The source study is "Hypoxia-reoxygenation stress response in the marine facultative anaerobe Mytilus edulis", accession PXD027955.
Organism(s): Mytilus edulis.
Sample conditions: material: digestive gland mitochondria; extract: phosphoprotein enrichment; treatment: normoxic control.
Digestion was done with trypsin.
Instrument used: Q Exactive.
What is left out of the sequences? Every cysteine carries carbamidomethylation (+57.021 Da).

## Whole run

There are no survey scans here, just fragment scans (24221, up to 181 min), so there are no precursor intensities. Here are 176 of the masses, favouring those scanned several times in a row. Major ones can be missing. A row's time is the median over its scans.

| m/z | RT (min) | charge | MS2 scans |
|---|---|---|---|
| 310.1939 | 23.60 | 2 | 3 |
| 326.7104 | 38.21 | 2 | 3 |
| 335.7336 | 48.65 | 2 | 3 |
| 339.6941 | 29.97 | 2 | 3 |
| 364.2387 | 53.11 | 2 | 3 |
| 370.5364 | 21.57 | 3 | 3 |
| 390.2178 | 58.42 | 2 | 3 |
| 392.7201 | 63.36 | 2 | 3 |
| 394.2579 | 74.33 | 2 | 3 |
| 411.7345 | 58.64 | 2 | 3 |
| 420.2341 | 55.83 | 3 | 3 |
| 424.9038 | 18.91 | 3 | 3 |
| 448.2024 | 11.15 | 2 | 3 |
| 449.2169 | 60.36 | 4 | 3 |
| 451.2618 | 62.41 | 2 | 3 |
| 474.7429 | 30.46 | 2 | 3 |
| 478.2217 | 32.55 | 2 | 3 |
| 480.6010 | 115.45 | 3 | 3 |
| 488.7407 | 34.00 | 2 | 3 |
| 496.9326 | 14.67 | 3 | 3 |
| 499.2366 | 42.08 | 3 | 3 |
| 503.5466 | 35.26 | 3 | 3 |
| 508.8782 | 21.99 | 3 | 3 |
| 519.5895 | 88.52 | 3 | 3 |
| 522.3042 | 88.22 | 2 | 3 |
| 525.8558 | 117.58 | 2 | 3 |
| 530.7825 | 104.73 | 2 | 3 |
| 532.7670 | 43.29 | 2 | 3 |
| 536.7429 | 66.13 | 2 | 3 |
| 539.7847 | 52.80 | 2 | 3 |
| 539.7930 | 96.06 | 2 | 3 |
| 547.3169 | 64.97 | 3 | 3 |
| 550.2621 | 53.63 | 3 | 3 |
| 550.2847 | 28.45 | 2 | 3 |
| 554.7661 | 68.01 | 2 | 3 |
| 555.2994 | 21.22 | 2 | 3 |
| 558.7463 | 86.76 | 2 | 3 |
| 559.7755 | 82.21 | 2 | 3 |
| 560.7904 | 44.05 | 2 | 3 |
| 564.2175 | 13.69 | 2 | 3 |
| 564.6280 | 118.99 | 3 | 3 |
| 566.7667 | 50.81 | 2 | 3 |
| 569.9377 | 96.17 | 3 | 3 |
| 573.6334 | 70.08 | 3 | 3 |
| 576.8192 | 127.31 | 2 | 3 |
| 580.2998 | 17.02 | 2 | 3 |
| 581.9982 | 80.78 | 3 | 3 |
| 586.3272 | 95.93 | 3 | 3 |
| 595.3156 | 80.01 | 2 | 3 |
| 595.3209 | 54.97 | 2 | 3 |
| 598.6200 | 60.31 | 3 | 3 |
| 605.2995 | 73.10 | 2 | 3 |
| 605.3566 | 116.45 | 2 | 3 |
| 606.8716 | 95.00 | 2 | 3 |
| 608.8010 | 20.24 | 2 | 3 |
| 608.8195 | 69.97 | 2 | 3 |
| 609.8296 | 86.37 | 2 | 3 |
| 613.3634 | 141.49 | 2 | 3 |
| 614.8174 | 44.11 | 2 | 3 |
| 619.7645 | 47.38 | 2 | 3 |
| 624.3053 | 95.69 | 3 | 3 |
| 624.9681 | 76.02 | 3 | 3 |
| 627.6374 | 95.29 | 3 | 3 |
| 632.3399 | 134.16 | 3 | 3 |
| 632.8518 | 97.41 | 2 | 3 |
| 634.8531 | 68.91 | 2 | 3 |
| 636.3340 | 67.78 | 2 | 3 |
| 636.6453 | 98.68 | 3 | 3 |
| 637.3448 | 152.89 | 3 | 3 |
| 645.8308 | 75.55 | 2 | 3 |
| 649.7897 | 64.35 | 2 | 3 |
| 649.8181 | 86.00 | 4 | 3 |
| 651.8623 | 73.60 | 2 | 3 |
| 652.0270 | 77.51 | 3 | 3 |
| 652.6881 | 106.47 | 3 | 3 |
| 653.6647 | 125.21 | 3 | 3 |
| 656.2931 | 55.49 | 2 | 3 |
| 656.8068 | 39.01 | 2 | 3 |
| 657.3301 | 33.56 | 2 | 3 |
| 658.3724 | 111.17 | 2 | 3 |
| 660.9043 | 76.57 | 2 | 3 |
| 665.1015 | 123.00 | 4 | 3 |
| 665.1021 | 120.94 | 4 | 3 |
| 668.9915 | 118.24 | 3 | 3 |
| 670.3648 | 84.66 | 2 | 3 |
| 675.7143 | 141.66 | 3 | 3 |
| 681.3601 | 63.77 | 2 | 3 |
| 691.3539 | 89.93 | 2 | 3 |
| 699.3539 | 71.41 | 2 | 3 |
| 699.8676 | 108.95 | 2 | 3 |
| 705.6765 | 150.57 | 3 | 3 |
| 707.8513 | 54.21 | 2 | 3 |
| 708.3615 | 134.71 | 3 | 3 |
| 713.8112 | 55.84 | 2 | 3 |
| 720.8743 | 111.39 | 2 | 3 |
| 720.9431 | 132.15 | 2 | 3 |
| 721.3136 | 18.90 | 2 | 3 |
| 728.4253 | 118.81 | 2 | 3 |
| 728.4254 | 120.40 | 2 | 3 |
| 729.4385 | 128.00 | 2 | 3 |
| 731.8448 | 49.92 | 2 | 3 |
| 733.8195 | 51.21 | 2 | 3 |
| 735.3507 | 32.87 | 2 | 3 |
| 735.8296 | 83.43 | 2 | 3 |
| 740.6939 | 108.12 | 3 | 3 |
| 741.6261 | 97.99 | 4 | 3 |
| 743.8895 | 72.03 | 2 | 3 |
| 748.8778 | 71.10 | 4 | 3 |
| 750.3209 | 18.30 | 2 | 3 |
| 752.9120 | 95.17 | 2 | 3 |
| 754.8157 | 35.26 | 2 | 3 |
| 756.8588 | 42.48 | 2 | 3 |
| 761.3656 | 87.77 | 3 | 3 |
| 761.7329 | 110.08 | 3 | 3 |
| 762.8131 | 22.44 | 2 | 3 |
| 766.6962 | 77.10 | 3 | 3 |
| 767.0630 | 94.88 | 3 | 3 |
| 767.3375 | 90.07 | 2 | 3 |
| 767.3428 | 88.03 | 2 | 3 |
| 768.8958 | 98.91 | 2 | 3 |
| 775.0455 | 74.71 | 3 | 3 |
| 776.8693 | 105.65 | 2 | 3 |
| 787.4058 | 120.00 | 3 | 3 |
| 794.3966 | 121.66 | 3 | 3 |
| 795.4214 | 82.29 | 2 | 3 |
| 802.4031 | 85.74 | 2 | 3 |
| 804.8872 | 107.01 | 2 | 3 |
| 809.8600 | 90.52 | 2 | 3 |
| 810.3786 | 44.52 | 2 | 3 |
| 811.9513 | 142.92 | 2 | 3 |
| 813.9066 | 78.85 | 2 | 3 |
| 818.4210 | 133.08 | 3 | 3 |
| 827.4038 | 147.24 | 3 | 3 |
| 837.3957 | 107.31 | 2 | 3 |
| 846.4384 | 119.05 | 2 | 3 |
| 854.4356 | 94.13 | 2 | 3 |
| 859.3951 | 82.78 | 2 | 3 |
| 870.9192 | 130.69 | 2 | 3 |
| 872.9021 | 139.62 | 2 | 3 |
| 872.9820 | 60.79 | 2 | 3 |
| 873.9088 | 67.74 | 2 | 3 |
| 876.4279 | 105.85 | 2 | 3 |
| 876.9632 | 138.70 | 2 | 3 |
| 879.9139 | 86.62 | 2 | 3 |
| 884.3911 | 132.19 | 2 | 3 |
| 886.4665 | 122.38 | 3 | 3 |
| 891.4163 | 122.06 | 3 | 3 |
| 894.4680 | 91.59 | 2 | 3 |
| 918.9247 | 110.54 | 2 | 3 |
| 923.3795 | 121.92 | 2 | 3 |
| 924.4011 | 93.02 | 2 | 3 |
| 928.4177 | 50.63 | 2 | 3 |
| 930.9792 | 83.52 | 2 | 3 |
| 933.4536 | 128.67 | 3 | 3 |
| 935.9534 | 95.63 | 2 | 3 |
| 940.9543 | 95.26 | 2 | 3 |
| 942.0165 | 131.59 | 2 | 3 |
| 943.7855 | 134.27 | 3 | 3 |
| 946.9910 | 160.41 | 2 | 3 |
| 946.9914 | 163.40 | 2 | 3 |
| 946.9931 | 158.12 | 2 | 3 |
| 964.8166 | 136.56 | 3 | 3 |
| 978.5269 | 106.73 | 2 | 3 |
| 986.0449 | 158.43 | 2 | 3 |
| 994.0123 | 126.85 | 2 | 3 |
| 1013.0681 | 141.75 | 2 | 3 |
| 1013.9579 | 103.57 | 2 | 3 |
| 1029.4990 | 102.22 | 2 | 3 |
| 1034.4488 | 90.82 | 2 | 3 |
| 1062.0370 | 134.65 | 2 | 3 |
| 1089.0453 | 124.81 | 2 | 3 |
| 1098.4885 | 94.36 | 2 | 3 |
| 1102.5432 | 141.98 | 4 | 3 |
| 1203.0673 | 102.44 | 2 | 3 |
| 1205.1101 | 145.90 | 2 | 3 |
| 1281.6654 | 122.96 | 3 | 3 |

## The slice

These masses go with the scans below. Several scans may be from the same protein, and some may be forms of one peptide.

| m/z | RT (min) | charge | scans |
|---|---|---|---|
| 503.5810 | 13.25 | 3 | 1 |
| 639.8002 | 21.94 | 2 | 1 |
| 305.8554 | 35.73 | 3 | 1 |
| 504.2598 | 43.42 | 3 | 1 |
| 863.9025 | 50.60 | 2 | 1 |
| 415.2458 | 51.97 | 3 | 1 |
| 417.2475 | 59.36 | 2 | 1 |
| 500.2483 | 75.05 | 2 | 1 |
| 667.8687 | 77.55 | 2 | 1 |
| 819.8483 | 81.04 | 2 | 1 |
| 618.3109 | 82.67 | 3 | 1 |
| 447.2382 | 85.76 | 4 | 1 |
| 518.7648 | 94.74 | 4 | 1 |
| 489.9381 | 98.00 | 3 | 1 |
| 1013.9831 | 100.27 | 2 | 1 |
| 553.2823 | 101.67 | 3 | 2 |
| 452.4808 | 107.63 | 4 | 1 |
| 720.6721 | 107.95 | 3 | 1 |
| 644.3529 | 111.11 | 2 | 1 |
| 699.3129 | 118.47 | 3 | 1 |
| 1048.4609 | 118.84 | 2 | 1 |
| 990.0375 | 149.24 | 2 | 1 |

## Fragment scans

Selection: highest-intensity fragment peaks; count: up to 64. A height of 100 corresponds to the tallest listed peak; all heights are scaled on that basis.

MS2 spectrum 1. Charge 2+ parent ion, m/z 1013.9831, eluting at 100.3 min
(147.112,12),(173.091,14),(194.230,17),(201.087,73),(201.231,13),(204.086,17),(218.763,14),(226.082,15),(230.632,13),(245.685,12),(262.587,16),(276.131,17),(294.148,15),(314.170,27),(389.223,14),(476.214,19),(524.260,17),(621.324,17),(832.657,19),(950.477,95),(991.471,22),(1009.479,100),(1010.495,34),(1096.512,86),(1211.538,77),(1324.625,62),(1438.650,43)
Suggested sequence: EAIFQNLDSPTGETETFK - 0.90
From: Sulfide:quinone oxidoreductase, mitochondrial (MEDL_8867, A0A8S3QE95)
Peak annotations:
- 1009.479: y9
- 1096.512: y10
- 1211.538: y11
- 201.087: b2
- 1324.625: y12
- 314.170: b3
- 991.471: y9-H2O
- 276.131: internal FQ
- 173.091: a2
- 147.112: y1

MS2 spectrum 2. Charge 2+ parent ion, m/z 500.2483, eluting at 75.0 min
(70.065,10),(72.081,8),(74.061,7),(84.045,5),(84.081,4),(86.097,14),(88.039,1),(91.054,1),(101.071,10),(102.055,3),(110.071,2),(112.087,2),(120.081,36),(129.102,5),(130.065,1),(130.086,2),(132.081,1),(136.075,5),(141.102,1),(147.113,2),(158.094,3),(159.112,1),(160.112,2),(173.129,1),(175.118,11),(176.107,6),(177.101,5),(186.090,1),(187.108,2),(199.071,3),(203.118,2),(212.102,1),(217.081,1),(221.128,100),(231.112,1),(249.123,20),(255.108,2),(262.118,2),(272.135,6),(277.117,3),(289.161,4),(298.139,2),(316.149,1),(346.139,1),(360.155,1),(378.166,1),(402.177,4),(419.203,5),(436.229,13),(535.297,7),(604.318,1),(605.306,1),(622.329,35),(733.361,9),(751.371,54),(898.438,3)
Suggested sequence: TFESVFNR - 0.99
From: PrlC (MEDL_1095, A0A8S3PS05)
Peak annotations:
- 221.128: a2
- 751.371: y6
- 120.081: F immonium
- 622.329: y5
- 249.123: b2
- 436.229: y3
- 175.118: y1
- 733.361: y6-H2O
- 72.081: V immonium
- 535.297: y4
- 74.061: a1
- 272.135: y2-NH3
- 419.203: y3-NH3
- 84.045: E-H2O immonium
- 289.161: y2
- 898.438: y7
- 277.117: internal FE
- 102.055: E immonium
- 158.094: y1-NH3
- 199.071: internal ES-H2O
- 298.139: internal ESV-H2O
- 112.087: R-NH3 immonium
- 262.118: internal FN
- 187.108: internal SV
- 316.149: internal ESV
- 378.166: b3
- 605.306: y5-NH3
- 231.112: b2-H2O
- 217.081: internal ES
- 604.318: y5-H2O
- 159.112: internal SV-CO
- 360.155: b3-H2O

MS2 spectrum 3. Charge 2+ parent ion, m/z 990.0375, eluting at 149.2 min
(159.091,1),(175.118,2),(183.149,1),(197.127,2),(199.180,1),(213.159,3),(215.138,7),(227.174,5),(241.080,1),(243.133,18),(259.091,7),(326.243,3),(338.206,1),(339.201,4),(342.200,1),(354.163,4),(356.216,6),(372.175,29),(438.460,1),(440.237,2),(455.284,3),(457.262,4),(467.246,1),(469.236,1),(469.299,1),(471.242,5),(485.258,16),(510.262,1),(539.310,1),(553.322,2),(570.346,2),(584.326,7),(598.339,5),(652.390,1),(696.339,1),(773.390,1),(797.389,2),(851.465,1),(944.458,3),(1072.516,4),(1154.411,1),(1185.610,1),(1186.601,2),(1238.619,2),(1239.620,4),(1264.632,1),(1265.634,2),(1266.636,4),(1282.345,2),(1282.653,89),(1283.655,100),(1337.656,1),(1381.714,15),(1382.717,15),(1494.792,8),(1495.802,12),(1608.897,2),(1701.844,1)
Suggested sequence: IEEILVPLQFTWFTSR - 0.99
From: PrlC (MEDL_1095, A0A8S3PS05)
Peak annotations:
- 1283.655: y10 isotope
- 1282.653: y10
- 372.175: b3
- 243.133: b2
- 485.258: b4
- 1382.717: y11 isotope
- 1381.714: y11
- 1495.802: y12 isotope
- 1494.792: y12
- 259.091: internal EE
- 215.138: a2
- 356.216: internal EIL
- 227.174: internal IL
- 598.339: b5
- 339.201: internal PLQ
- 457.262: a4
- 354.163: b3-H2O
- 1072.516: y8
- 213.159: internal LV
- 944.458: y7
- 455.284: internal EILV
- 326.243: internal ILV
- 797.389: y6
- 175.118: y1
- 197.127: internal VP
- 1265.634: y10-NH3
- 570.346: a5
- 199.180: internal IL-CO
- 696.339: y5
- 1264.632: y10-H2O
- 510.262: y4
- 1185.610: y9
- 773.390: internal PLQFTW
- 159.091: W immonium
- 467.246: b4-H2O
- 241.080: internal EE-H2O
- 338.206: internal EIL-H2O

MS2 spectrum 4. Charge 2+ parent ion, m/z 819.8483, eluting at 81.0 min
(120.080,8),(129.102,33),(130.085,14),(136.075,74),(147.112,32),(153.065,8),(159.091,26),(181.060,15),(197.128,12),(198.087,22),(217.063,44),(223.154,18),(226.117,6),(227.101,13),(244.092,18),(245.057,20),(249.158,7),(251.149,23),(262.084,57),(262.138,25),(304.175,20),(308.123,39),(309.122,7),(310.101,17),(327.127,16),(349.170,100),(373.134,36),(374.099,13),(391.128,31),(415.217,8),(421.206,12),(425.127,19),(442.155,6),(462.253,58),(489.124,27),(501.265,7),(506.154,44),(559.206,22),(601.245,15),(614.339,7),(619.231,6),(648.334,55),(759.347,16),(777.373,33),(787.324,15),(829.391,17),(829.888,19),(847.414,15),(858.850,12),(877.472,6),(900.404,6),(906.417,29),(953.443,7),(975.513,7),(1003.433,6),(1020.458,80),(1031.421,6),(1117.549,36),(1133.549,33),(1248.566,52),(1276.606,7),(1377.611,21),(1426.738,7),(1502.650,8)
Suggested sequence: M(+15.99)NEDINEEWISDK - 0.99
From: NADH-ubiquinone oxidoreductase 75 kDa subunit, mitochondrial (MEDL_3573, A0A8S3Q200)
Peak annotations:
- 349.170: y3
- 1020.458: y8
- 462.253: y4
- 262.084: b2
- 648.334: y5
- 1248.566: y10
- 506.154: b4
- 373.134: internal NEE
- 1133.549: y9
- 129.102: y1-H2O
- 777.373: y6
- 147.112: y1
- 391.128: b3
- 906.417: y7
- 489.124: b4-NH3
- 159.091: W immonium
- 262.138: y2
- 198.087: b2-CH4SO
- 1377.611: y11
- 245.057: b2-NH3
- 244.092: internal NE
- 327.127: b3-CH4SO
- 130.085: y1-NH3
- 374.099: b3-NH3
- 619.231: b5
- 1003.433: y8-NH3
- 442.155: b4-CH4SO

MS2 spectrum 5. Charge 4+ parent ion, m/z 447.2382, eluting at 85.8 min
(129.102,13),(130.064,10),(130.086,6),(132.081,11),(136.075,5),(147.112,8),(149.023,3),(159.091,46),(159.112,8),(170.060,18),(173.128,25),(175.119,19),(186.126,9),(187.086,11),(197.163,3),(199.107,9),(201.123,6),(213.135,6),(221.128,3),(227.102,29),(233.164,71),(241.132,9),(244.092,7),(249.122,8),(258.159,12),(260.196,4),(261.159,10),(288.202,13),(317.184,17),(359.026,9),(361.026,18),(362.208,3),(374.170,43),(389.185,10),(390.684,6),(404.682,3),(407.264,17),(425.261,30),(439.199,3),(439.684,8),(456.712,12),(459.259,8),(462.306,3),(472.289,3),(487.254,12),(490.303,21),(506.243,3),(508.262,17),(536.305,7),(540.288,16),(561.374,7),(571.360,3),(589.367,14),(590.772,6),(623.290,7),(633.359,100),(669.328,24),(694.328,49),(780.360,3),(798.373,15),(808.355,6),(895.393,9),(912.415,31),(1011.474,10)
Suggested sequence: KTFLVWVNEEDHLR - 0.99
From: E2.7.3.3 (MEDL_17600, A0A8S3R8F7)
Peak annotations:
- 159.091: W immonium
- 912.415: y7
- 425.261: y3
- 669.328: y5
- 490.303: b4
- 175.119: y1
- 540.288: y4
- 798.373: y6
- 589.367: b5
- 288.202: y2
- 456.712: y7++
- 1011.474: y8
- 895.393: y7-NH3
- 561.374: a5
- 390.684: y6-H2O++
- 213.135: y3++
- 590.772: y9-NH3++
- 462.306: a4
- 472.289: b4-H2O
- 506.243: y8++
- 780.360: y6-H2O
- 362.208: internal TFL
- 571.360: b5-H2O

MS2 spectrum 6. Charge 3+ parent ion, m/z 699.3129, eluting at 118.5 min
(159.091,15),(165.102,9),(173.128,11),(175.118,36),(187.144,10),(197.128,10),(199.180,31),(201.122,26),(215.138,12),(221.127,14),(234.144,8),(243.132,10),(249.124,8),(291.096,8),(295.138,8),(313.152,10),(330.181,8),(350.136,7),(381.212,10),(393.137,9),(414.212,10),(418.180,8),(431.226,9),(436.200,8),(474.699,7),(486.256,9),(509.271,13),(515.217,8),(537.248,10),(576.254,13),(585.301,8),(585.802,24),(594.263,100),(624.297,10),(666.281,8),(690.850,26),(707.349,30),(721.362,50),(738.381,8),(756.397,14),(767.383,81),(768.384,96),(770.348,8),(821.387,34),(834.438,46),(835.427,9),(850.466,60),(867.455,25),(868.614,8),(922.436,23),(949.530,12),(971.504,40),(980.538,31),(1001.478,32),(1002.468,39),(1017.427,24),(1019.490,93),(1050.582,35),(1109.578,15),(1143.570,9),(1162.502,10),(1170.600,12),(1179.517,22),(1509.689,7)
Suggested sequence: DGYGYLTFCPTNLGTTCR - 0.99
From: E2.7.3.3 (MEDL_17600, A0A8S3R8F7)
Peak annotations:
- 594.263: y5
- 1019.490: y9
- 1002.468: y9-NH3
- 175.118: y1
- 821.387: y7
- 1001.478: y9-H2O
- 707.349: y6
- 922.436: y8
- 1179.517: y10
- 576.254: y5-H2O
- 313.152: internal PTN
- 537.248: y4
- 1162.502: y10-NH3
- 393.137: b4
- 436.200: y3
- 295.138: internal PTN-H2O
- 418.180: y3-H2O

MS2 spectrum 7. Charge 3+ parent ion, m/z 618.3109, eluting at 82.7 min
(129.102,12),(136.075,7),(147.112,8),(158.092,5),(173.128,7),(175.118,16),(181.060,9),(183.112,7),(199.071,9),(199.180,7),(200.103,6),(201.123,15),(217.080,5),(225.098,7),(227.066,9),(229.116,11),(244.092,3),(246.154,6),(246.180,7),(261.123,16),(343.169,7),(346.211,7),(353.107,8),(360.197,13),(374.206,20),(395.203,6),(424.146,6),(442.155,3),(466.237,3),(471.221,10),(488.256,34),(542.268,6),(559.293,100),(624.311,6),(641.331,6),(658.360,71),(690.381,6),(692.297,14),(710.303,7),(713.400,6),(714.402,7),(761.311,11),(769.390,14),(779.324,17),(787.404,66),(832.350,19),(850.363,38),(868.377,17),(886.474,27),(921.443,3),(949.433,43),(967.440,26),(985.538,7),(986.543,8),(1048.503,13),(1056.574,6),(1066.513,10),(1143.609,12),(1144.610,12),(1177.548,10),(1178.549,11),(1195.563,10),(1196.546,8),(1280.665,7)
Suggested sequence: EDGSAIHSAVVEVAQNAR - 0.99
From: NADH-ubiquinone oxidoreductase 75 kDa subunit, mitochondrial (MEDL_3573, A0A8S3Q200)
Peak annotations:
- 559.293: y5
- 658.360: y6
- 787.404: y7
- 949.433: b10-H2O
- 850.363: b9-H2O
- 488.256: y4
- 886.474: y8
- 967.440: b10
- 779.324: b8-H2O
- 868.377: b9
- 175.118: y1
- 201.123: internal VE-CO
- 692.297: b7-H2O
- 769.390: y7-H2O
- 1048.503: b11-H2O
- 360.197: y3
- 1144.610: y11 isotope
- 1143.609: y11
- 1178.549: b12-H2O isotope
- 229.116: internal VE
- 1066.513: b11
- 1195.563: b12
- 1177.548: b12-H2O
- 227.066: b2-H2O
- 986.543: y9 isotope
- 225.098: internal HS
- 710.303: b7
- 985.538: y9
- 1280.665: y12
- 343.169: y3-NH3
- 246.154: y2
- 1056.574: y10
- 641.331: y6-NH3
- 395.203: internal HSAV
- 200.103: internal AQ
- 542.268: y5-NH3
- 158.092: y1-NH3
- 217.080: a2
- 442.155: b5-H2O

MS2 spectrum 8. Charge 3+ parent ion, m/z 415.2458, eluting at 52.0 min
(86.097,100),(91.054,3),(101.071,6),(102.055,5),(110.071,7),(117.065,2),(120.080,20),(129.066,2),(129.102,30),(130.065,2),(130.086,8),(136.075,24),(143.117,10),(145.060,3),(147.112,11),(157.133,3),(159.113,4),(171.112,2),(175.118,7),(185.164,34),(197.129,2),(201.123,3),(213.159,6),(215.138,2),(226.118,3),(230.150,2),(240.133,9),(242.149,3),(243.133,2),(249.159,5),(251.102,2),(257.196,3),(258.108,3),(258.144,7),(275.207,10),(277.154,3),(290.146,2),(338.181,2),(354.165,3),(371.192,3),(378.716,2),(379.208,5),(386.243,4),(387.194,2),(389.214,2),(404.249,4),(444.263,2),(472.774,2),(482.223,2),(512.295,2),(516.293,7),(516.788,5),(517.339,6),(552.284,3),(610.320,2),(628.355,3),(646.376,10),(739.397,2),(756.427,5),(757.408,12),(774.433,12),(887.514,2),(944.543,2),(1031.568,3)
Suggested sequence: LVSGIQELEKK - 0.99
From: E2.7.3.3 (MEDL_17600, A0A8S3R8F7)
Peak annotations:
- 86.097: L/I immonium
- 185.164: a2
- 129.102: y1-H2O
- 774.433: y6
- 757.408: y6-NH3
- 147.112: y1
- 143.117: internal GI-CO
- 275.207: y2
- 646.376: y5
- 240.133: internal EK-H2O
- 130.086: y1-NH3
- 258.144: internal EK
- 516.293: y9++
- 101.071: Q immonium
- 213.159: b2
- 517.339: y4
- 102.055: E immonium
- 379.208: y6-NH3++
- 756.427: y6-H2O
- 404.249: y3
- 386.243: y3-H2O
- 258.108: internal QE
- 145.060: internal SG
- 242.149: internal IQ
- 257.196: y2-H2O
- 1031.568: y9
- 628.355: y5-H2O
- 371.192: internal IQE
- 243.133: internal EL
- 944.543: y8
- 215.138: internal EL-CO
- 171.112: internal GI
- 117.065: internal SG-CO
- 378.716: y6-H2O++
- 230.150: internal EK-CO
- 472.774: y8++
- 887.514: y7
- 444.263: y7++

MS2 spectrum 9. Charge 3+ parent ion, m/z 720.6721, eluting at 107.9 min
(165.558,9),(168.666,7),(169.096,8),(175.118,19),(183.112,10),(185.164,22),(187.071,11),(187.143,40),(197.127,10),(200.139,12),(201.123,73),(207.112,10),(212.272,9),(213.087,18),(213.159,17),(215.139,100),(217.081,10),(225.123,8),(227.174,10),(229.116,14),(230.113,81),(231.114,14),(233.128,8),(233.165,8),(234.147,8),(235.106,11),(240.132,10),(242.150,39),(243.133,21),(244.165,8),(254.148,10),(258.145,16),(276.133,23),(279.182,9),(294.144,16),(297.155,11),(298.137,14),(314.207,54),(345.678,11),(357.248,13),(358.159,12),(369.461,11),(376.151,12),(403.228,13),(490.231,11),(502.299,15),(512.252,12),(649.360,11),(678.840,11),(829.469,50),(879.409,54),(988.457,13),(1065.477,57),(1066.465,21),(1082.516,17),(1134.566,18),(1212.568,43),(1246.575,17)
Suggested sequence: DLM(+15.99)KDVTQFGEDDFNLQK selected as M+1 - 0.90
From: Metalloendopeptidase (MEDL_64420, A0A8S3V6F3)
Peak annotations:
- 201.123: a2
- 1065.477: y9
- 879.409: y7
- 258.145: y2-NH3
- 502.299: y4
- 229.116: b2
- 376.151: b3
- 490.231: internal M(+15.99)KDV
- 649.360: y5

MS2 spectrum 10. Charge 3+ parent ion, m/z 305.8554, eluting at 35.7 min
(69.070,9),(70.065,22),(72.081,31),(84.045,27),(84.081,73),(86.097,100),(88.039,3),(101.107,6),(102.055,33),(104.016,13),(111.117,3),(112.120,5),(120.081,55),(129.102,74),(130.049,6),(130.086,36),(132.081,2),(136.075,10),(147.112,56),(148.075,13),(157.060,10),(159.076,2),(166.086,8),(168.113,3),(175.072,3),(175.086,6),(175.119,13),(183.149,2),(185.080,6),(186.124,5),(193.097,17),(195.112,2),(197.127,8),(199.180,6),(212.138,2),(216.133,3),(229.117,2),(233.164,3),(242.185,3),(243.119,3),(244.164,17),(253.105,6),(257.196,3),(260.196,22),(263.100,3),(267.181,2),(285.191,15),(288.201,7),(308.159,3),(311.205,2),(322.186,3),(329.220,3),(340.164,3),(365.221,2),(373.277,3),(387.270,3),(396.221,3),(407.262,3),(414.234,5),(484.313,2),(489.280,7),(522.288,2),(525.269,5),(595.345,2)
Suggested sequence: KGVEEIIK - 0.99
From: E2.7.3.3 (MEDL_17600, A0A8S3R8F7)
Peak annotations:
- 86.097: L/I immonium
- 129.102: y1-H2O
- 84.081: K-NH3 immonium
- 147.112: y1
- 130.086: y1-NH3
- 102.055: E immonium
- 72.081: V immonium
- 84.045: E-H2O immonium
- 260.196: y2
- 285.191: b3
- 101.107: a1
- 414.234: b4
- 525.269: b5-H2O
- 186.124: b2
- 396.221: b4-H2O
- 168.113: b2-H2O
- 257.196: a3
- 373.277: y3
- 242.185: y2-H2O
- 267.181: b3-H2O
- 484.313: y4-H2O

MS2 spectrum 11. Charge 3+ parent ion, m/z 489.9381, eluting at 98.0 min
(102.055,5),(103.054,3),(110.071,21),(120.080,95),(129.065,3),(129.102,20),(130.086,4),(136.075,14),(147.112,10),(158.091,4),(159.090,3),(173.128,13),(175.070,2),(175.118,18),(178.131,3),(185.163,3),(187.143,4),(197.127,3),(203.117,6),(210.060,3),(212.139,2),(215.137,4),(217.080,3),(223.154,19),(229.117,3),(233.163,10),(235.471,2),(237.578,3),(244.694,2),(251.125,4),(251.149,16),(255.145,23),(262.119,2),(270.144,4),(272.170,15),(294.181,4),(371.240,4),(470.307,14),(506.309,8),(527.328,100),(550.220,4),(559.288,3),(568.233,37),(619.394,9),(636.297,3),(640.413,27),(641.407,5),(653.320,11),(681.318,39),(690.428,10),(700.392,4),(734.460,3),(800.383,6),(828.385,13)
Suggested sequence: HIDSDLFIGVVPR - 0.99
From: MYH1s (MEDL_62321, A0A8S3UYN3)
Peak annotations:
- 527.328: y5
- 120.080: F immonium
- 681.318: b6
- 568.233: b5
- 640.413: y6
- 255.145: y2-NH3
- 110.071: H immonium
- 223.154: a2
- 175.118: y1
- 251.149: b2
- 272.170: y2
- 470.307: y4
- 828.385: b7
- 653.320: a6
- 371.240: y3
- 550.220: b5-H2O
- 158.091: y1-NH3
- 197.127: internal VP
- 229.117: internal ID

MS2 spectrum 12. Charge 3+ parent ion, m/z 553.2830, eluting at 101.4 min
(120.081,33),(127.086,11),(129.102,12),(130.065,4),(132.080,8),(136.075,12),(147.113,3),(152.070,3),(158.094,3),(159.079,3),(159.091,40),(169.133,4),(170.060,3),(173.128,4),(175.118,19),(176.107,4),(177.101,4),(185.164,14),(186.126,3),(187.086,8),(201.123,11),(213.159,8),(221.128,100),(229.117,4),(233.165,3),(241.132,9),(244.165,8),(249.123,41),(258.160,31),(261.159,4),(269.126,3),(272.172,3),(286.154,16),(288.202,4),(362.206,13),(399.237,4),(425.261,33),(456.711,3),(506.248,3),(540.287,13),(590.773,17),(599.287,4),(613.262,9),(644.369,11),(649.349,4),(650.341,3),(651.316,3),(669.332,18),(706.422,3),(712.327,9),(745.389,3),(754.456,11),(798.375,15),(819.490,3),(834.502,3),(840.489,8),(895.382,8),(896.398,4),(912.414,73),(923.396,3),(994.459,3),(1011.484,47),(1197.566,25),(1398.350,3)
Against scan 5, the neutral mass is about 128.10 Da lighter. Shared peaks include scan 5's y3, y4, y5, y6, y7, y7++, y8 and y8++. Moved by the same mass: scan 5's b4 to 362.206 (b3 here).
Suggested sequence: TFLVWVNEEDHLR - 0.99
From: E2.7.3.3 (MEDL_17600, A0A8S3R8F7)
Peak annotations:
- 221.128: a2
- 912.414: y7
- 1011.484: y8
- 249.123: b2
- 159.091: W immonium
- 120.081: F immonium
- 425.261: y3
- 258.160: internal VW-CO
- 1197.566: y9
- 175.118: y1
- 669.332: y5
- 590.773: y9-NH3++
- 286.154: internal VW
- 798.375: y6
- 185.164: internal LV-CO
- 362.206: b3
- 540.287: y4
- 895.382: y7-NH3
- 213.159: internal LV
- 399.237: internal LVW
- 599.287: y9++
- 288.202: y2
- 261.159: internal FL
- 158.094: y1-NH3
- 506.248: y8++
- 233.165: internal FL-CO
- 651.316: y5-H2O
- 994.459: y8-NH3
- 456.711: y7++

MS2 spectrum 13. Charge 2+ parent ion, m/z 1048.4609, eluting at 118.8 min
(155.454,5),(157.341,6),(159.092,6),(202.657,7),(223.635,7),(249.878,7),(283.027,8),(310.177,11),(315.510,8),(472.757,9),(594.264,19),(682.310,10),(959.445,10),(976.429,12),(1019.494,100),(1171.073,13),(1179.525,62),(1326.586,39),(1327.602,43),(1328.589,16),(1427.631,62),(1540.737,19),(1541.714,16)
The same neutral mass as scan 6, in a different charge state and at about the same time. Shared peaks include scan 6's y5, y9 and y10.
Suggested sequence: DGYGYLTFCPTNLGTTCR - 0.90
From: E2.7.3.3 (MEDL_17600, A0A8S3R8F7)
Peak annotations:
- 1019.494: y9
- 1179.525: y10
- 1427.631: y12
- 1326.586: y11
- 594.264: y5
- 1540.737: y13

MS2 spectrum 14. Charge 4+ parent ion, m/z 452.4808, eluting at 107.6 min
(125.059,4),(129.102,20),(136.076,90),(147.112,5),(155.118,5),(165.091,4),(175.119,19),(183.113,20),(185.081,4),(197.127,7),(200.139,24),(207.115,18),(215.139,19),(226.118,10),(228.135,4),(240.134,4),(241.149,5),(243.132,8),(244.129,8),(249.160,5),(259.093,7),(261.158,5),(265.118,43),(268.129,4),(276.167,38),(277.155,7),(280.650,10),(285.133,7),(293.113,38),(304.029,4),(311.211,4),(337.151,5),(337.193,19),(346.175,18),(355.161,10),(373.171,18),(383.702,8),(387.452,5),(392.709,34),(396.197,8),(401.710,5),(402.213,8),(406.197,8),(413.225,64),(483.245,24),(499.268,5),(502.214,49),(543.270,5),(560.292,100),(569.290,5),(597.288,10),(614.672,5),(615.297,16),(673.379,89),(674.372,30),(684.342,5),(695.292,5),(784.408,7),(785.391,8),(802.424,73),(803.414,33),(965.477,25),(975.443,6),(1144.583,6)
Suggested sequence: DKEELNLYELFHTR - 0.99
From: Metalloendopeptidase (MEDL_64420, A0A8S3V6F3)
Peak annotations:
- 560.292: y4
- 136.076: Y immonium
- 673.379: y5
- 802.424: y6
- 413.225: y3
- 502.214: b4
- 265.118: internal YE-CO
- 276.167: y2
- 293.113: internal YE
- 392.709: y6-H2O++
- 965.477: y7
- 200.139: internal LN-CO
- 483.245: y7++
- 215.139: internal EL-CO
- 337.193: y5++
- 175.119: y1
- 207.115: y3++
- 373.171: b3
- 615.297: b5
- 280.650: y4++
- 226.118: b2-H2O
- 597.288: b5-H2O
- 355.161: b3-H2O
- 244.129: b2
- 396.197: y3-NH3
- 243.132: internal EL
- 406.197: internal LYE
- 785.391: y6-NH3
- 784.408: y6-H2O
- 285.133: internal FH
- 277.155: internal LY
- 259.093: internal EE
- 401.710: y6++
- 261.158: internal LF
- 249.160: internal LY-CO
- 543.270: y4-NH3
- 499.268: internal LFHT
- 228.135: internal LN

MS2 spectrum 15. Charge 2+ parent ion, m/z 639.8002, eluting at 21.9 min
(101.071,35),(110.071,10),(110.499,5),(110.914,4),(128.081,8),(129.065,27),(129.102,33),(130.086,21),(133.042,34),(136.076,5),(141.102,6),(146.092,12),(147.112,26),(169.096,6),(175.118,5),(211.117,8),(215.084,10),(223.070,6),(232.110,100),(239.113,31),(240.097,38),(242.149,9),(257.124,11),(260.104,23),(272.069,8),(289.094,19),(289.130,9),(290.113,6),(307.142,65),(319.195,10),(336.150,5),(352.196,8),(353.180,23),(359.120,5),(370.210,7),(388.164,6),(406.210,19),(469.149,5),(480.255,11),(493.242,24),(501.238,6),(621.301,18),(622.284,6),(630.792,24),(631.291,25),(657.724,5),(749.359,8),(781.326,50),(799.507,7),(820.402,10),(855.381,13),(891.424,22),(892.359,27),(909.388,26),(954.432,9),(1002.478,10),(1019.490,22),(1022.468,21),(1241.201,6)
Suggested sequence: CVQAATEAETAK - 0.99
From: NADH-ubiquinone oxidoreductase 75 kDa subunit, mitochondrial (MEDL_3573, A0A8S3Q200)
Peak annotations:
- 232.110: a2
- 101.071: Q immonium
- 133.042: a1
- 129.102: y1-H2O
- 147.112: y1
- 631.291: b6
- 630.792: prec-H2O++
- 260.104: b2
- 1019.490: y10
- 891.424: y9
- 130.086: y1-NH3
- 319.195: y3
- 820.402: y8
- 1002.478: y10-NH3
- 749.359: y7
- 501.238: y10-H2O++
- 388.164: b3

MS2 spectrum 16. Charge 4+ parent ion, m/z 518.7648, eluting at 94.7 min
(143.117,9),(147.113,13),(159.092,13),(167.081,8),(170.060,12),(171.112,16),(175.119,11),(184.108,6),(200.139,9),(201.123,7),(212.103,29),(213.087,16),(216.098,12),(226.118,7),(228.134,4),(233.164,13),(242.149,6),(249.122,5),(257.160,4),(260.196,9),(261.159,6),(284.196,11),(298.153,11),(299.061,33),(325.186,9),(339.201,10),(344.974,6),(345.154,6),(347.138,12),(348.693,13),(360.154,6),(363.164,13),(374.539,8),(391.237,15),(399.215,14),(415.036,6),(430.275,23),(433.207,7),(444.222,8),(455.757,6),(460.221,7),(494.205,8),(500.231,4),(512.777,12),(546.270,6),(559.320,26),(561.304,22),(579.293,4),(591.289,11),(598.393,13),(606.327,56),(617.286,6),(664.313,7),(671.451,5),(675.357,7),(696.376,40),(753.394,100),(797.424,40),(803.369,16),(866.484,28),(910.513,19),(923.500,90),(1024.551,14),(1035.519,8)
Suggested sequence: WKEFPDFPNITHEGVVR selected as M+1 - 0.99
From: PrlC (MEDL_1095, A0A8S3PS05)
Peak annotations:
- 696.376: y6
- 797.424: y7
- 559.320: y5
- 430.275: y4
- 561.304: y10++
- 910.513: y8
- 803.369: b6
- 1024.551: y9
- 399.215: y7++
- 159.092: W immonium
- 348.693: y6++
- 512.777: y9++
- 298.153: b2-NH3
- 175.119: y1
- 591.289: b4
- 325.186: internal PNI
- 374.539: y10+++
- 444.222: b3
- 360.154: internal FPD
- 455.757: y8++
- 257.160: y2-NH3

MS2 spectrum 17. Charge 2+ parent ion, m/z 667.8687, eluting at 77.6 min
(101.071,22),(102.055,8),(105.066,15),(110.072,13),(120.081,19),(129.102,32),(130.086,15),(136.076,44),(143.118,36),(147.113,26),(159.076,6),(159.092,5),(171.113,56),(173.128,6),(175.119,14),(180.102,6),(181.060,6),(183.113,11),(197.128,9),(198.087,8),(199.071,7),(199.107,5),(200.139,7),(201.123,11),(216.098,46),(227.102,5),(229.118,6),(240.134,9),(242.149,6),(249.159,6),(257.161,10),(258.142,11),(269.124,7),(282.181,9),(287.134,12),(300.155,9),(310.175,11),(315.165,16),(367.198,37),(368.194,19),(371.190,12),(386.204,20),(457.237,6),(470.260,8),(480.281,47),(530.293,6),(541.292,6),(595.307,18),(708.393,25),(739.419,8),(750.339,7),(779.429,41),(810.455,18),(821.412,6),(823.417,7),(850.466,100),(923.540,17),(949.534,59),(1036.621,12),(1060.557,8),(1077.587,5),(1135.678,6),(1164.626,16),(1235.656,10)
Suggested sequence: VASQVAALDIGYK - 0.99
From: NADH-ubiquinone oxidoreductase 75 kDa subunit, mitochondrial (MEDL_3573, A0A8S3Q200)
Peak annotations:
- 850.466: y8
- 949.534: y9
- 171.113: b2
- 480.281: y4
- 216.098: internal SQ
- 136.076: Y immonium
- 779.429: y7
- 367.198: y3
- 143.118: a2
- 129.102: y1-H2O
- 147.113: y1
- 708.393: y6
- 101.071: Q immonium
- 386.204: b4
- 368.194: b4-H2O
- 595.307: y5
- 1164.626: y11
- 315.165: internal SQV
- 130.086: y1-NH3
- 287.134: internal ASQ
- 371.190: internal AALD
- 201.123: internal LD-CO
- 310.175: y2
- 258.142: b3
- 1235.656: y12
- 300.155: internal ALD
- 240.134: b3-H2O
- 1060.557: y10-NH3
- 198.087: internal SQ-H2O
- 269.124: internal ASQ-H2O
- 242.149: internal VAA
- 229.118: internal LD
- 530.293: y10-H2O++
- 159.076: internal AS
- 1077.587: y10

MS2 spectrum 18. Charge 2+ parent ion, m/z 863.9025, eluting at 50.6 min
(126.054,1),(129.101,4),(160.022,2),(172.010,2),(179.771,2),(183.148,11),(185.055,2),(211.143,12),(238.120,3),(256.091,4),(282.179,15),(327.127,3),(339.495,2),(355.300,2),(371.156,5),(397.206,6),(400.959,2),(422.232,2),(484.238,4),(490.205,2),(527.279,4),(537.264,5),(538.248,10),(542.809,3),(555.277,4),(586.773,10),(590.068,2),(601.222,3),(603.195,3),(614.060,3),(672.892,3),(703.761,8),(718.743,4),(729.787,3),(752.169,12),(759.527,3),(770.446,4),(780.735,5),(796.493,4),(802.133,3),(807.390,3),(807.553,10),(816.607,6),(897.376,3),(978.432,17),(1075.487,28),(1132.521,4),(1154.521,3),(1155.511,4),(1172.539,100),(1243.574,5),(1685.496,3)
Suggested sequence: DSAPLAPPPSTSESNEK - 0.90
From: NPTN (MEDL_8792, A0A8S3QEV1)
Peak annotations:
- 1172.539: y11
- 1075.487: y10
- 978.432: y9
- 282.179: internal APL
- 211.143: internal PL
- 183.148: internal PL-CO
- 538.248: y10++
- 586.773: y11++
- 371.156: b4
- 537.264: b6-H2O
- 1243.574: y12
- 555.277: b6
- 256.091: b3-H2O
- 129.101: y1-H2O
- 1155.511: y11-NH3
- 527.279: a6
- 484.238: b5
- 1154.521: y11-H2O
- 185.055: b2-H2O

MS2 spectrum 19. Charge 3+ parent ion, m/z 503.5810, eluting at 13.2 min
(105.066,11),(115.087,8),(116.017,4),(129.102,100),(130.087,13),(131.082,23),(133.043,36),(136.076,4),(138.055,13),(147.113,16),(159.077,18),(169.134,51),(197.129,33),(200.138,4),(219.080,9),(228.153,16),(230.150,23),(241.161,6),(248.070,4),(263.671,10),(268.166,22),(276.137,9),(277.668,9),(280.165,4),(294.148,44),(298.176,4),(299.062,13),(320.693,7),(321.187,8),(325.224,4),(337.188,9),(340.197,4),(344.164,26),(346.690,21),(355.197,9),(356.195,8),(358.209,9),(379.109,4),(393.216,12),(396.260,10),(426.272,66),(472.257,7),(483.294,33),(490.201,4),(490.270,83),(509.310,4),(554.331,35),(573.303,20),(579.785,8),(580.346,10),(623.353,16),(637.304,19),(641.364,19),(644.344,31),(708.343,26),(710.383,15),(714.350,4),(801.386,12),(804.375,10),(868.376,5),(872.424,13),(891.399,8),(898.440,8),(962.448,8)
Suggested sequence: SAKPVASCAM(+15.99)PVM(+15.99)K - 0.99
From: NADH-ubiquinone oxidoreductase 75 kDa subunit, mitochondrial (MEDL_3573, A0A8S3Q200)
Peak annotations:
- 129.102: y1-H2O
- 490.270: y4
- 426.272: y4-CH4SO
- 294.148: y2
- 133.043: C(cam) immonium
- 554.331: b6
- 483.294: b5
- 644.344: y6-CH4SO
- 708.343: y6
- 344.164: internal M(+15.99)PV
- 131.082: a2
- 230.150: y2-CH4SO
- 268.166: internal PVA
- 573.303: y5-CH4SO
- 637.304: y5
- 641.364: b7
- 159.077: b2
- 147.113: y1
- 623.353: b7-H2O
- 130.087: y1-NH3
- 872.424: b9
- 393.216: y3
- 801.386: b8
- 804.375: y7-CH4SO
- 396.260: internal AKPV
- 277.668: b6++
- 355.197: internal PVAS
- 276.137: y2-H2O
- 321.187: b7++
- 962.448: y9-CH4SO
- 472.257: y4-H2O
- 868.376: y7
- 325.224: internal KPV
- 379.109: internal CAM(+15.99)

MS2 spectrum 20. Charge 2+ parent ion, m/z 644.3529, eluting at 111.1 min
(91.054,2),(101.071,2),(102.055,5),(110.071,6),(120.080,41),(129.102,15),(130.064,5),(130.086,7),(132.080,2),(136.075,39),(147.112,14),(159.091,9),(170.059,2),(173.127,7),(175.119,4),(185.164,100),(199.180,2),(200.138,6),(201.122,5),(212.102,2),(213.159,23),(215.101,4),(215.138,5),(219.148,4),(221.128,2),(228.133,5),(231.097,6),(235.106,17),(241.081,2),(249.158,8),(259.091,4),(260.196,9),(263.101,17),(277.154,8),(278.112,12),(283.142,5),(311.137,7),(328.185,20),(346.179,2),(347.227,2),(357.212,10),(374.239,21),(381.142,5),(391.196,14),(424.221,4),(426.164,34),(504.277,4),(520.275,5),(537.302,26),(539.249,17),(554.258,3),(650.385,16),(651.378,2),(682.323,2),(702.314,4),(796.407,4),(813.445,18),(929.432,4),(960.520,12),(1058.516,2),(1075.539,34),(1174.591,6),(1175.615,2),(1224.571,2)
Suggested sequence: LVDFYLYNLK - 0.99
From: PrlC (MEDL_1095, A0A8S3PS05)
Peak annotations:
- 185.164: a2
- 120.080: F immonium
- 136.075: Y immonium
- 426.164: internal DFY
- 1075.539: y8
- 537.302: y4
- 213.159: b2
- 374.239: y3
- 328.185: b3
- 813.445: y6
- 263.101: internal DF
- 235.106: internal DF-CO
- 539.249: internal DFYL
- 650.385: y5
- 129.102: y1-H2O
- 391.196: internal LYN
- 147.112: y1
- 960.520: y7
- 278.112: internal YN
- 357.212: y3-NH3
- 260.196: y2
- 277.154: internal YL
- 249.158: internal YL-CO
- 130.086: y1-NH3
- 311.137: internal FY
- 200.138: internal NL-CO
- 520.275: y4-NH3
- 283.142: internal FY-CO
- 228.133: internal NL
- 504.277: internal LYNL
- 215.101: internal VD
- 424.221: internal FYL
- 554.258: internal YLYN
- 1058.516: y8-NH3

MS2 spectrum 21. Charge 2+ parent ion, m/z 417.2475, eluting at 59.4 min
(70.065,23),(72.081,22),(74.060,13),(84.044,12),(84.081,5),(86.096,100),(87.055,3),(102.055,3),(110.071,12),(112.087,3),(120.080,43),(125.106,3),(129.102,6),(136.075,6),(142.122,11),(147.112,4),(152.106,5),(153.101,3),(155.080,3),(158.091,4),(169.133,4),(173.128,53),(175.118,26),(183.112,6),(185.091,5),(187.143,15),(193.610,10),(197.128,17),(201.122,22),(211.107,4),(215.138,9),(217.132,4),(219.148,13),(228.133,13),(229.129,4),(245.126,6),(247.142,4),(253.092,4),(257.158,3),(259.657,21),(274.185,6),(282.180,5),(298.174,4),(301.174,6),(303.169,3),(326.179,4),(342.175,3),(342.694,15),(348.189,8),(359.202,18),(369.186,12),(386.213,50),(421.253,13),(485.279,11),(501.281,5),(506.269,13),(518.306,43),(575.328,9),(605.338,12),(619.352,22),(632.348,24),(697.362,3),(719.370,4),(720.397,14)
Suggested sequence: LTTPFVR - 0.99
From: NADH-ubiquinone oxidoreductase 75 kDa subunit, mitochondrial (MEDL_3573, A0A8S3Q200)
Peak annotations:
- 86.096: L/I immonium
- 518.306: y4
- 120.080: F immonium
- 175.118: y1
- 70.065: P immonium
- 619.352: y5
- 72.081: V immonium
- 259.657: y4++
- 197.128: b2-H2O
- 187.143: a2
- 720.397: y6
- 219.148: internal FV-CO
- 421.253: y3
- 74.060: T immonium
- 215.138: b2
- 274.185: y2
- 301.174: y5-H2O++
- 245.126: internal PF
- 501.281: y4-NH3
- 298.174: b3-H2O
- 158.091: y1-NH3
- 247.142: internal FV
- 217.132: internal PF-CO
- 112.087: R-NH3 immonium
- 257.158: y2-NH3

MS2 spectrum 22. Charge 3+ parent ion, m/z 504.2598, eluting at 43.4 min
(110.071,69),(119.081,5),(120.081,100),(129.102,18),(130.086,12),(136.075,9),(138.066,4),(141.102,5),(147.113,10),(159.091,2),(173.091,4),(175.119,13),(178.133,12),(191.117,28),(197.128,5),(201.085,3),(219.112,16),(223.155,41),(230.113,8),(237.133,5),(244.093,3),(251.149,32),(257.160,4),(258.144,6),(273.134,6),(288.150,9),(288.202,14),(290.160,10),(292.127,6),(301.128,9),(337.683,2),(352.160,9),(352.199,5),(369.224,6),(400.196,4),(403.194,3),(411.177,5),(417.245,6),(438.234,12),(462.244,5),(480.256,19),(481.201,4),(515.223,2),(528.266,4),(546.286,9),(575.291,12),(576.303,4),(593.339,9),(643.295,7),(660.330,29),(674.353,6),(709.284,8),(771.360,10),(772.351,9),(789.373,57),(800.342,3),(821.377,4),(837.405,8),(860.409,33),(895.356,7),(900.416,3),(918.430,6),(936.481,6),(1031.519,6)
Suggested sequence: HITQLEDVHYQK - 0.99
From: PrlC (MEDL_1095, A0A8S3PS05)
Peak annotations:
- 110.071: H immonium
- 223.155: a2
- 251.149: b2
- 480.256: b4
- 129.102: y1-H2O
- 575.291: y4
- 130.086: y1-NH3
- 438.234: y3
- 147.113: y1
- 288.150: y4++
- 593.339: b5
- 136.075: Y immonium
- 352.160: internal DVH
- 837.405: b7
- 1031.519: y8
- 936.481: b8
- 918.430: y7
- 674.353: y5
- 258.144: y2-NH3
- 352.199: b3
- 462.244: b4-H2O
- 257.160: y2-H2O
- 400.196: internal VHY
- 528.266: b9-H2O++
- 481.201: internal EDVH
- 900.416: y7-H2O
- 515.223: internal DVHY
- 337.683: y5++
Likely co-fragmented peptide: FAENEELR, charge 2, m/z 504.24; its peaks: y1 175.119, b2 219.112, y2 288.202, y3 417.245, y4 546.286, y5 660.330, y6 789.373, y7 860.409

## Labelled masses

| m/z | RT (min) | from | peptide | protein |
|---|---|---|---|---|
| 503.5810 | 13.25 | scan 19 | SAKPVASCAM(+15.99)PVM(+15.99)K | NADH-ubiquinone oxidoreductase 75 kDa subunit, mitochondrial (A0A8S3Q200) |
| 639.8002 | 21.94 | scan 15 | CVQAATEAETAK | NADH-ubiquinone oxidoreductase 75 kDa subunit, mitochondrial (A0A8S3Q200) |
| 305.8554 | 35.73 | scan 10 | KGVEEIIK | E2.7.3.3 (A0A8S3R8F7) |
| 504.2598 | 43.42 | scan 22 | HITQLEDVHYQK | PrlC (A0A8S3PS05) |
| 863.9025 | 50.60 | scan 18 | DSAPLAPPPSTSESNEK | NPTN (A0A8S3QEV1) |
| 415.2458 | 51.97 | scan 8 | LVSGIQELEKK | E2.7.3.3 (A0A8S3R8F7) |
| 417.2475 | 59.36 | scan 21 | LTTPFVR | NADH-ubiquinone oxidoreductase 75 kDa subunit, mitochondrial (A0A8S3Q200) |
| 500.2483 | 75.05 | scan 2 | TFESVFNR | PrlC (A0A8S3PS05) |
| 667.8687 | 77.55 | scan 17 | VASQVAALDIGYK | NADH-ubiquinone oxidoreductase 75 kDa subunit, mitochondrial (A0A8S3Q200) |
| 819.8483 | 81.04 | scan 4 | M(+15.99)NEDINEEWISDK | NADH-ubiquinone oxidoreductase 75 kDa subunit, mitochondrial (A0A8S3Q200) |
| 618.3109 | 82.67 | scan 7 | EDGSAIHSAVVEVAQNAR | NADH-ubiquinone oxidoreductase 75 kDa subunit, mitochondrial (A0A8S3Q200) |
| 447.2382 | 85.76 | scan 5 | KTFLVWVNEEDHLR | E2.7.3.3 (A0A8S3R8F7) |
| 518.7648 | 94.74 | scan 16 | WKEFPDFPNITHEGVVR selected as M+1 | PrlC (A0A8S3PS05) |
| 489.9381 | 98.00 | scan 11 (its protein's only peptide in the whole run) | HIDSDLFIGVVPR | MYH1s (A0A8S3UYN3) (rests on one peptide) |
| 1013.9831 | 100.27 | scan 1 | EAIFQNLDSPTGETETFK | Sulfide:quinone oxidoreductase, mitochondrial (A0A8S3QE95) |
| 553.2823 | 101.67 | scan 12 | TFLVWVNEEDHLR | E2.7.3.3 (A0A8S3R8F7) |
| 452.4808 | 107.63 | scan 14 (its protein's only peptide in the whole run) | DKEELNLYELFHTR | Metalloendopeptidase (A0A8S3V6F3) (rests on one peptide) |
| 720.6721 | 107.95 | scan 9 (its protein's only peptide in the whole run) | DLM(+15.99)KDVTQFGEDDFNLQK selected as M+1 | Metalloendopeptidase (A0A8S3V6F3) (rests on one peptide) |
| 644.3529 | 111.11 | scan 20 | LVDFYLYNLK | PrlC (A0A8S3PS05) |
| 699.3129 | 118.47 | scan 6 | DGYGYLTFCPTNLGTTCR | E2.7.3.3 (A0A8S3R8F7) |
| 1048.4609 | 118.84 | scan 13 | DGYGYLTFCPTNLGTTCR | E2.7.3.3 (A0A8S3R8F7) |
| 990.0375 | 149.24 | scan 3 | IEEILVPLQFTWFTSR | PrlC (A0A8S3PS05) |

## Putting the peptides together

- Scans 2, 3, 16, 20 and 22: 5 peptides of PrlC (MEDL_1095, A0A8S3PS05). These scans cover residues 68-84, 100-135 and 197-206 of its 415 residues.
- Scans 4, 7, 15, 17, 19 and 21: 6 peptides of NADH-ubiquinone oxidoreductase 75 kDa subunit, mitochondrial (MEDL_3573, A0A8S3Q200). These scans cover residues 106-119, 302-314, 327-333, 509-526, 544-556 and 735-746 of its 747 residues.
- Scans 5, 6, 8, 10, 12 and 13: 5 peptides of E2.7.3.3 (MEDL_17600, A0A8S3R8F7). These scans cover residues 213-226, 243-253, 260-277 and 340-347 of its 352 residues.
- Scans 9 and 14: 2 peptides of Metalloendopeptidase (MEDL_64420, A0A8S3V6F3). These scans cover residues 91-104 and 199-216 of its 623 residues.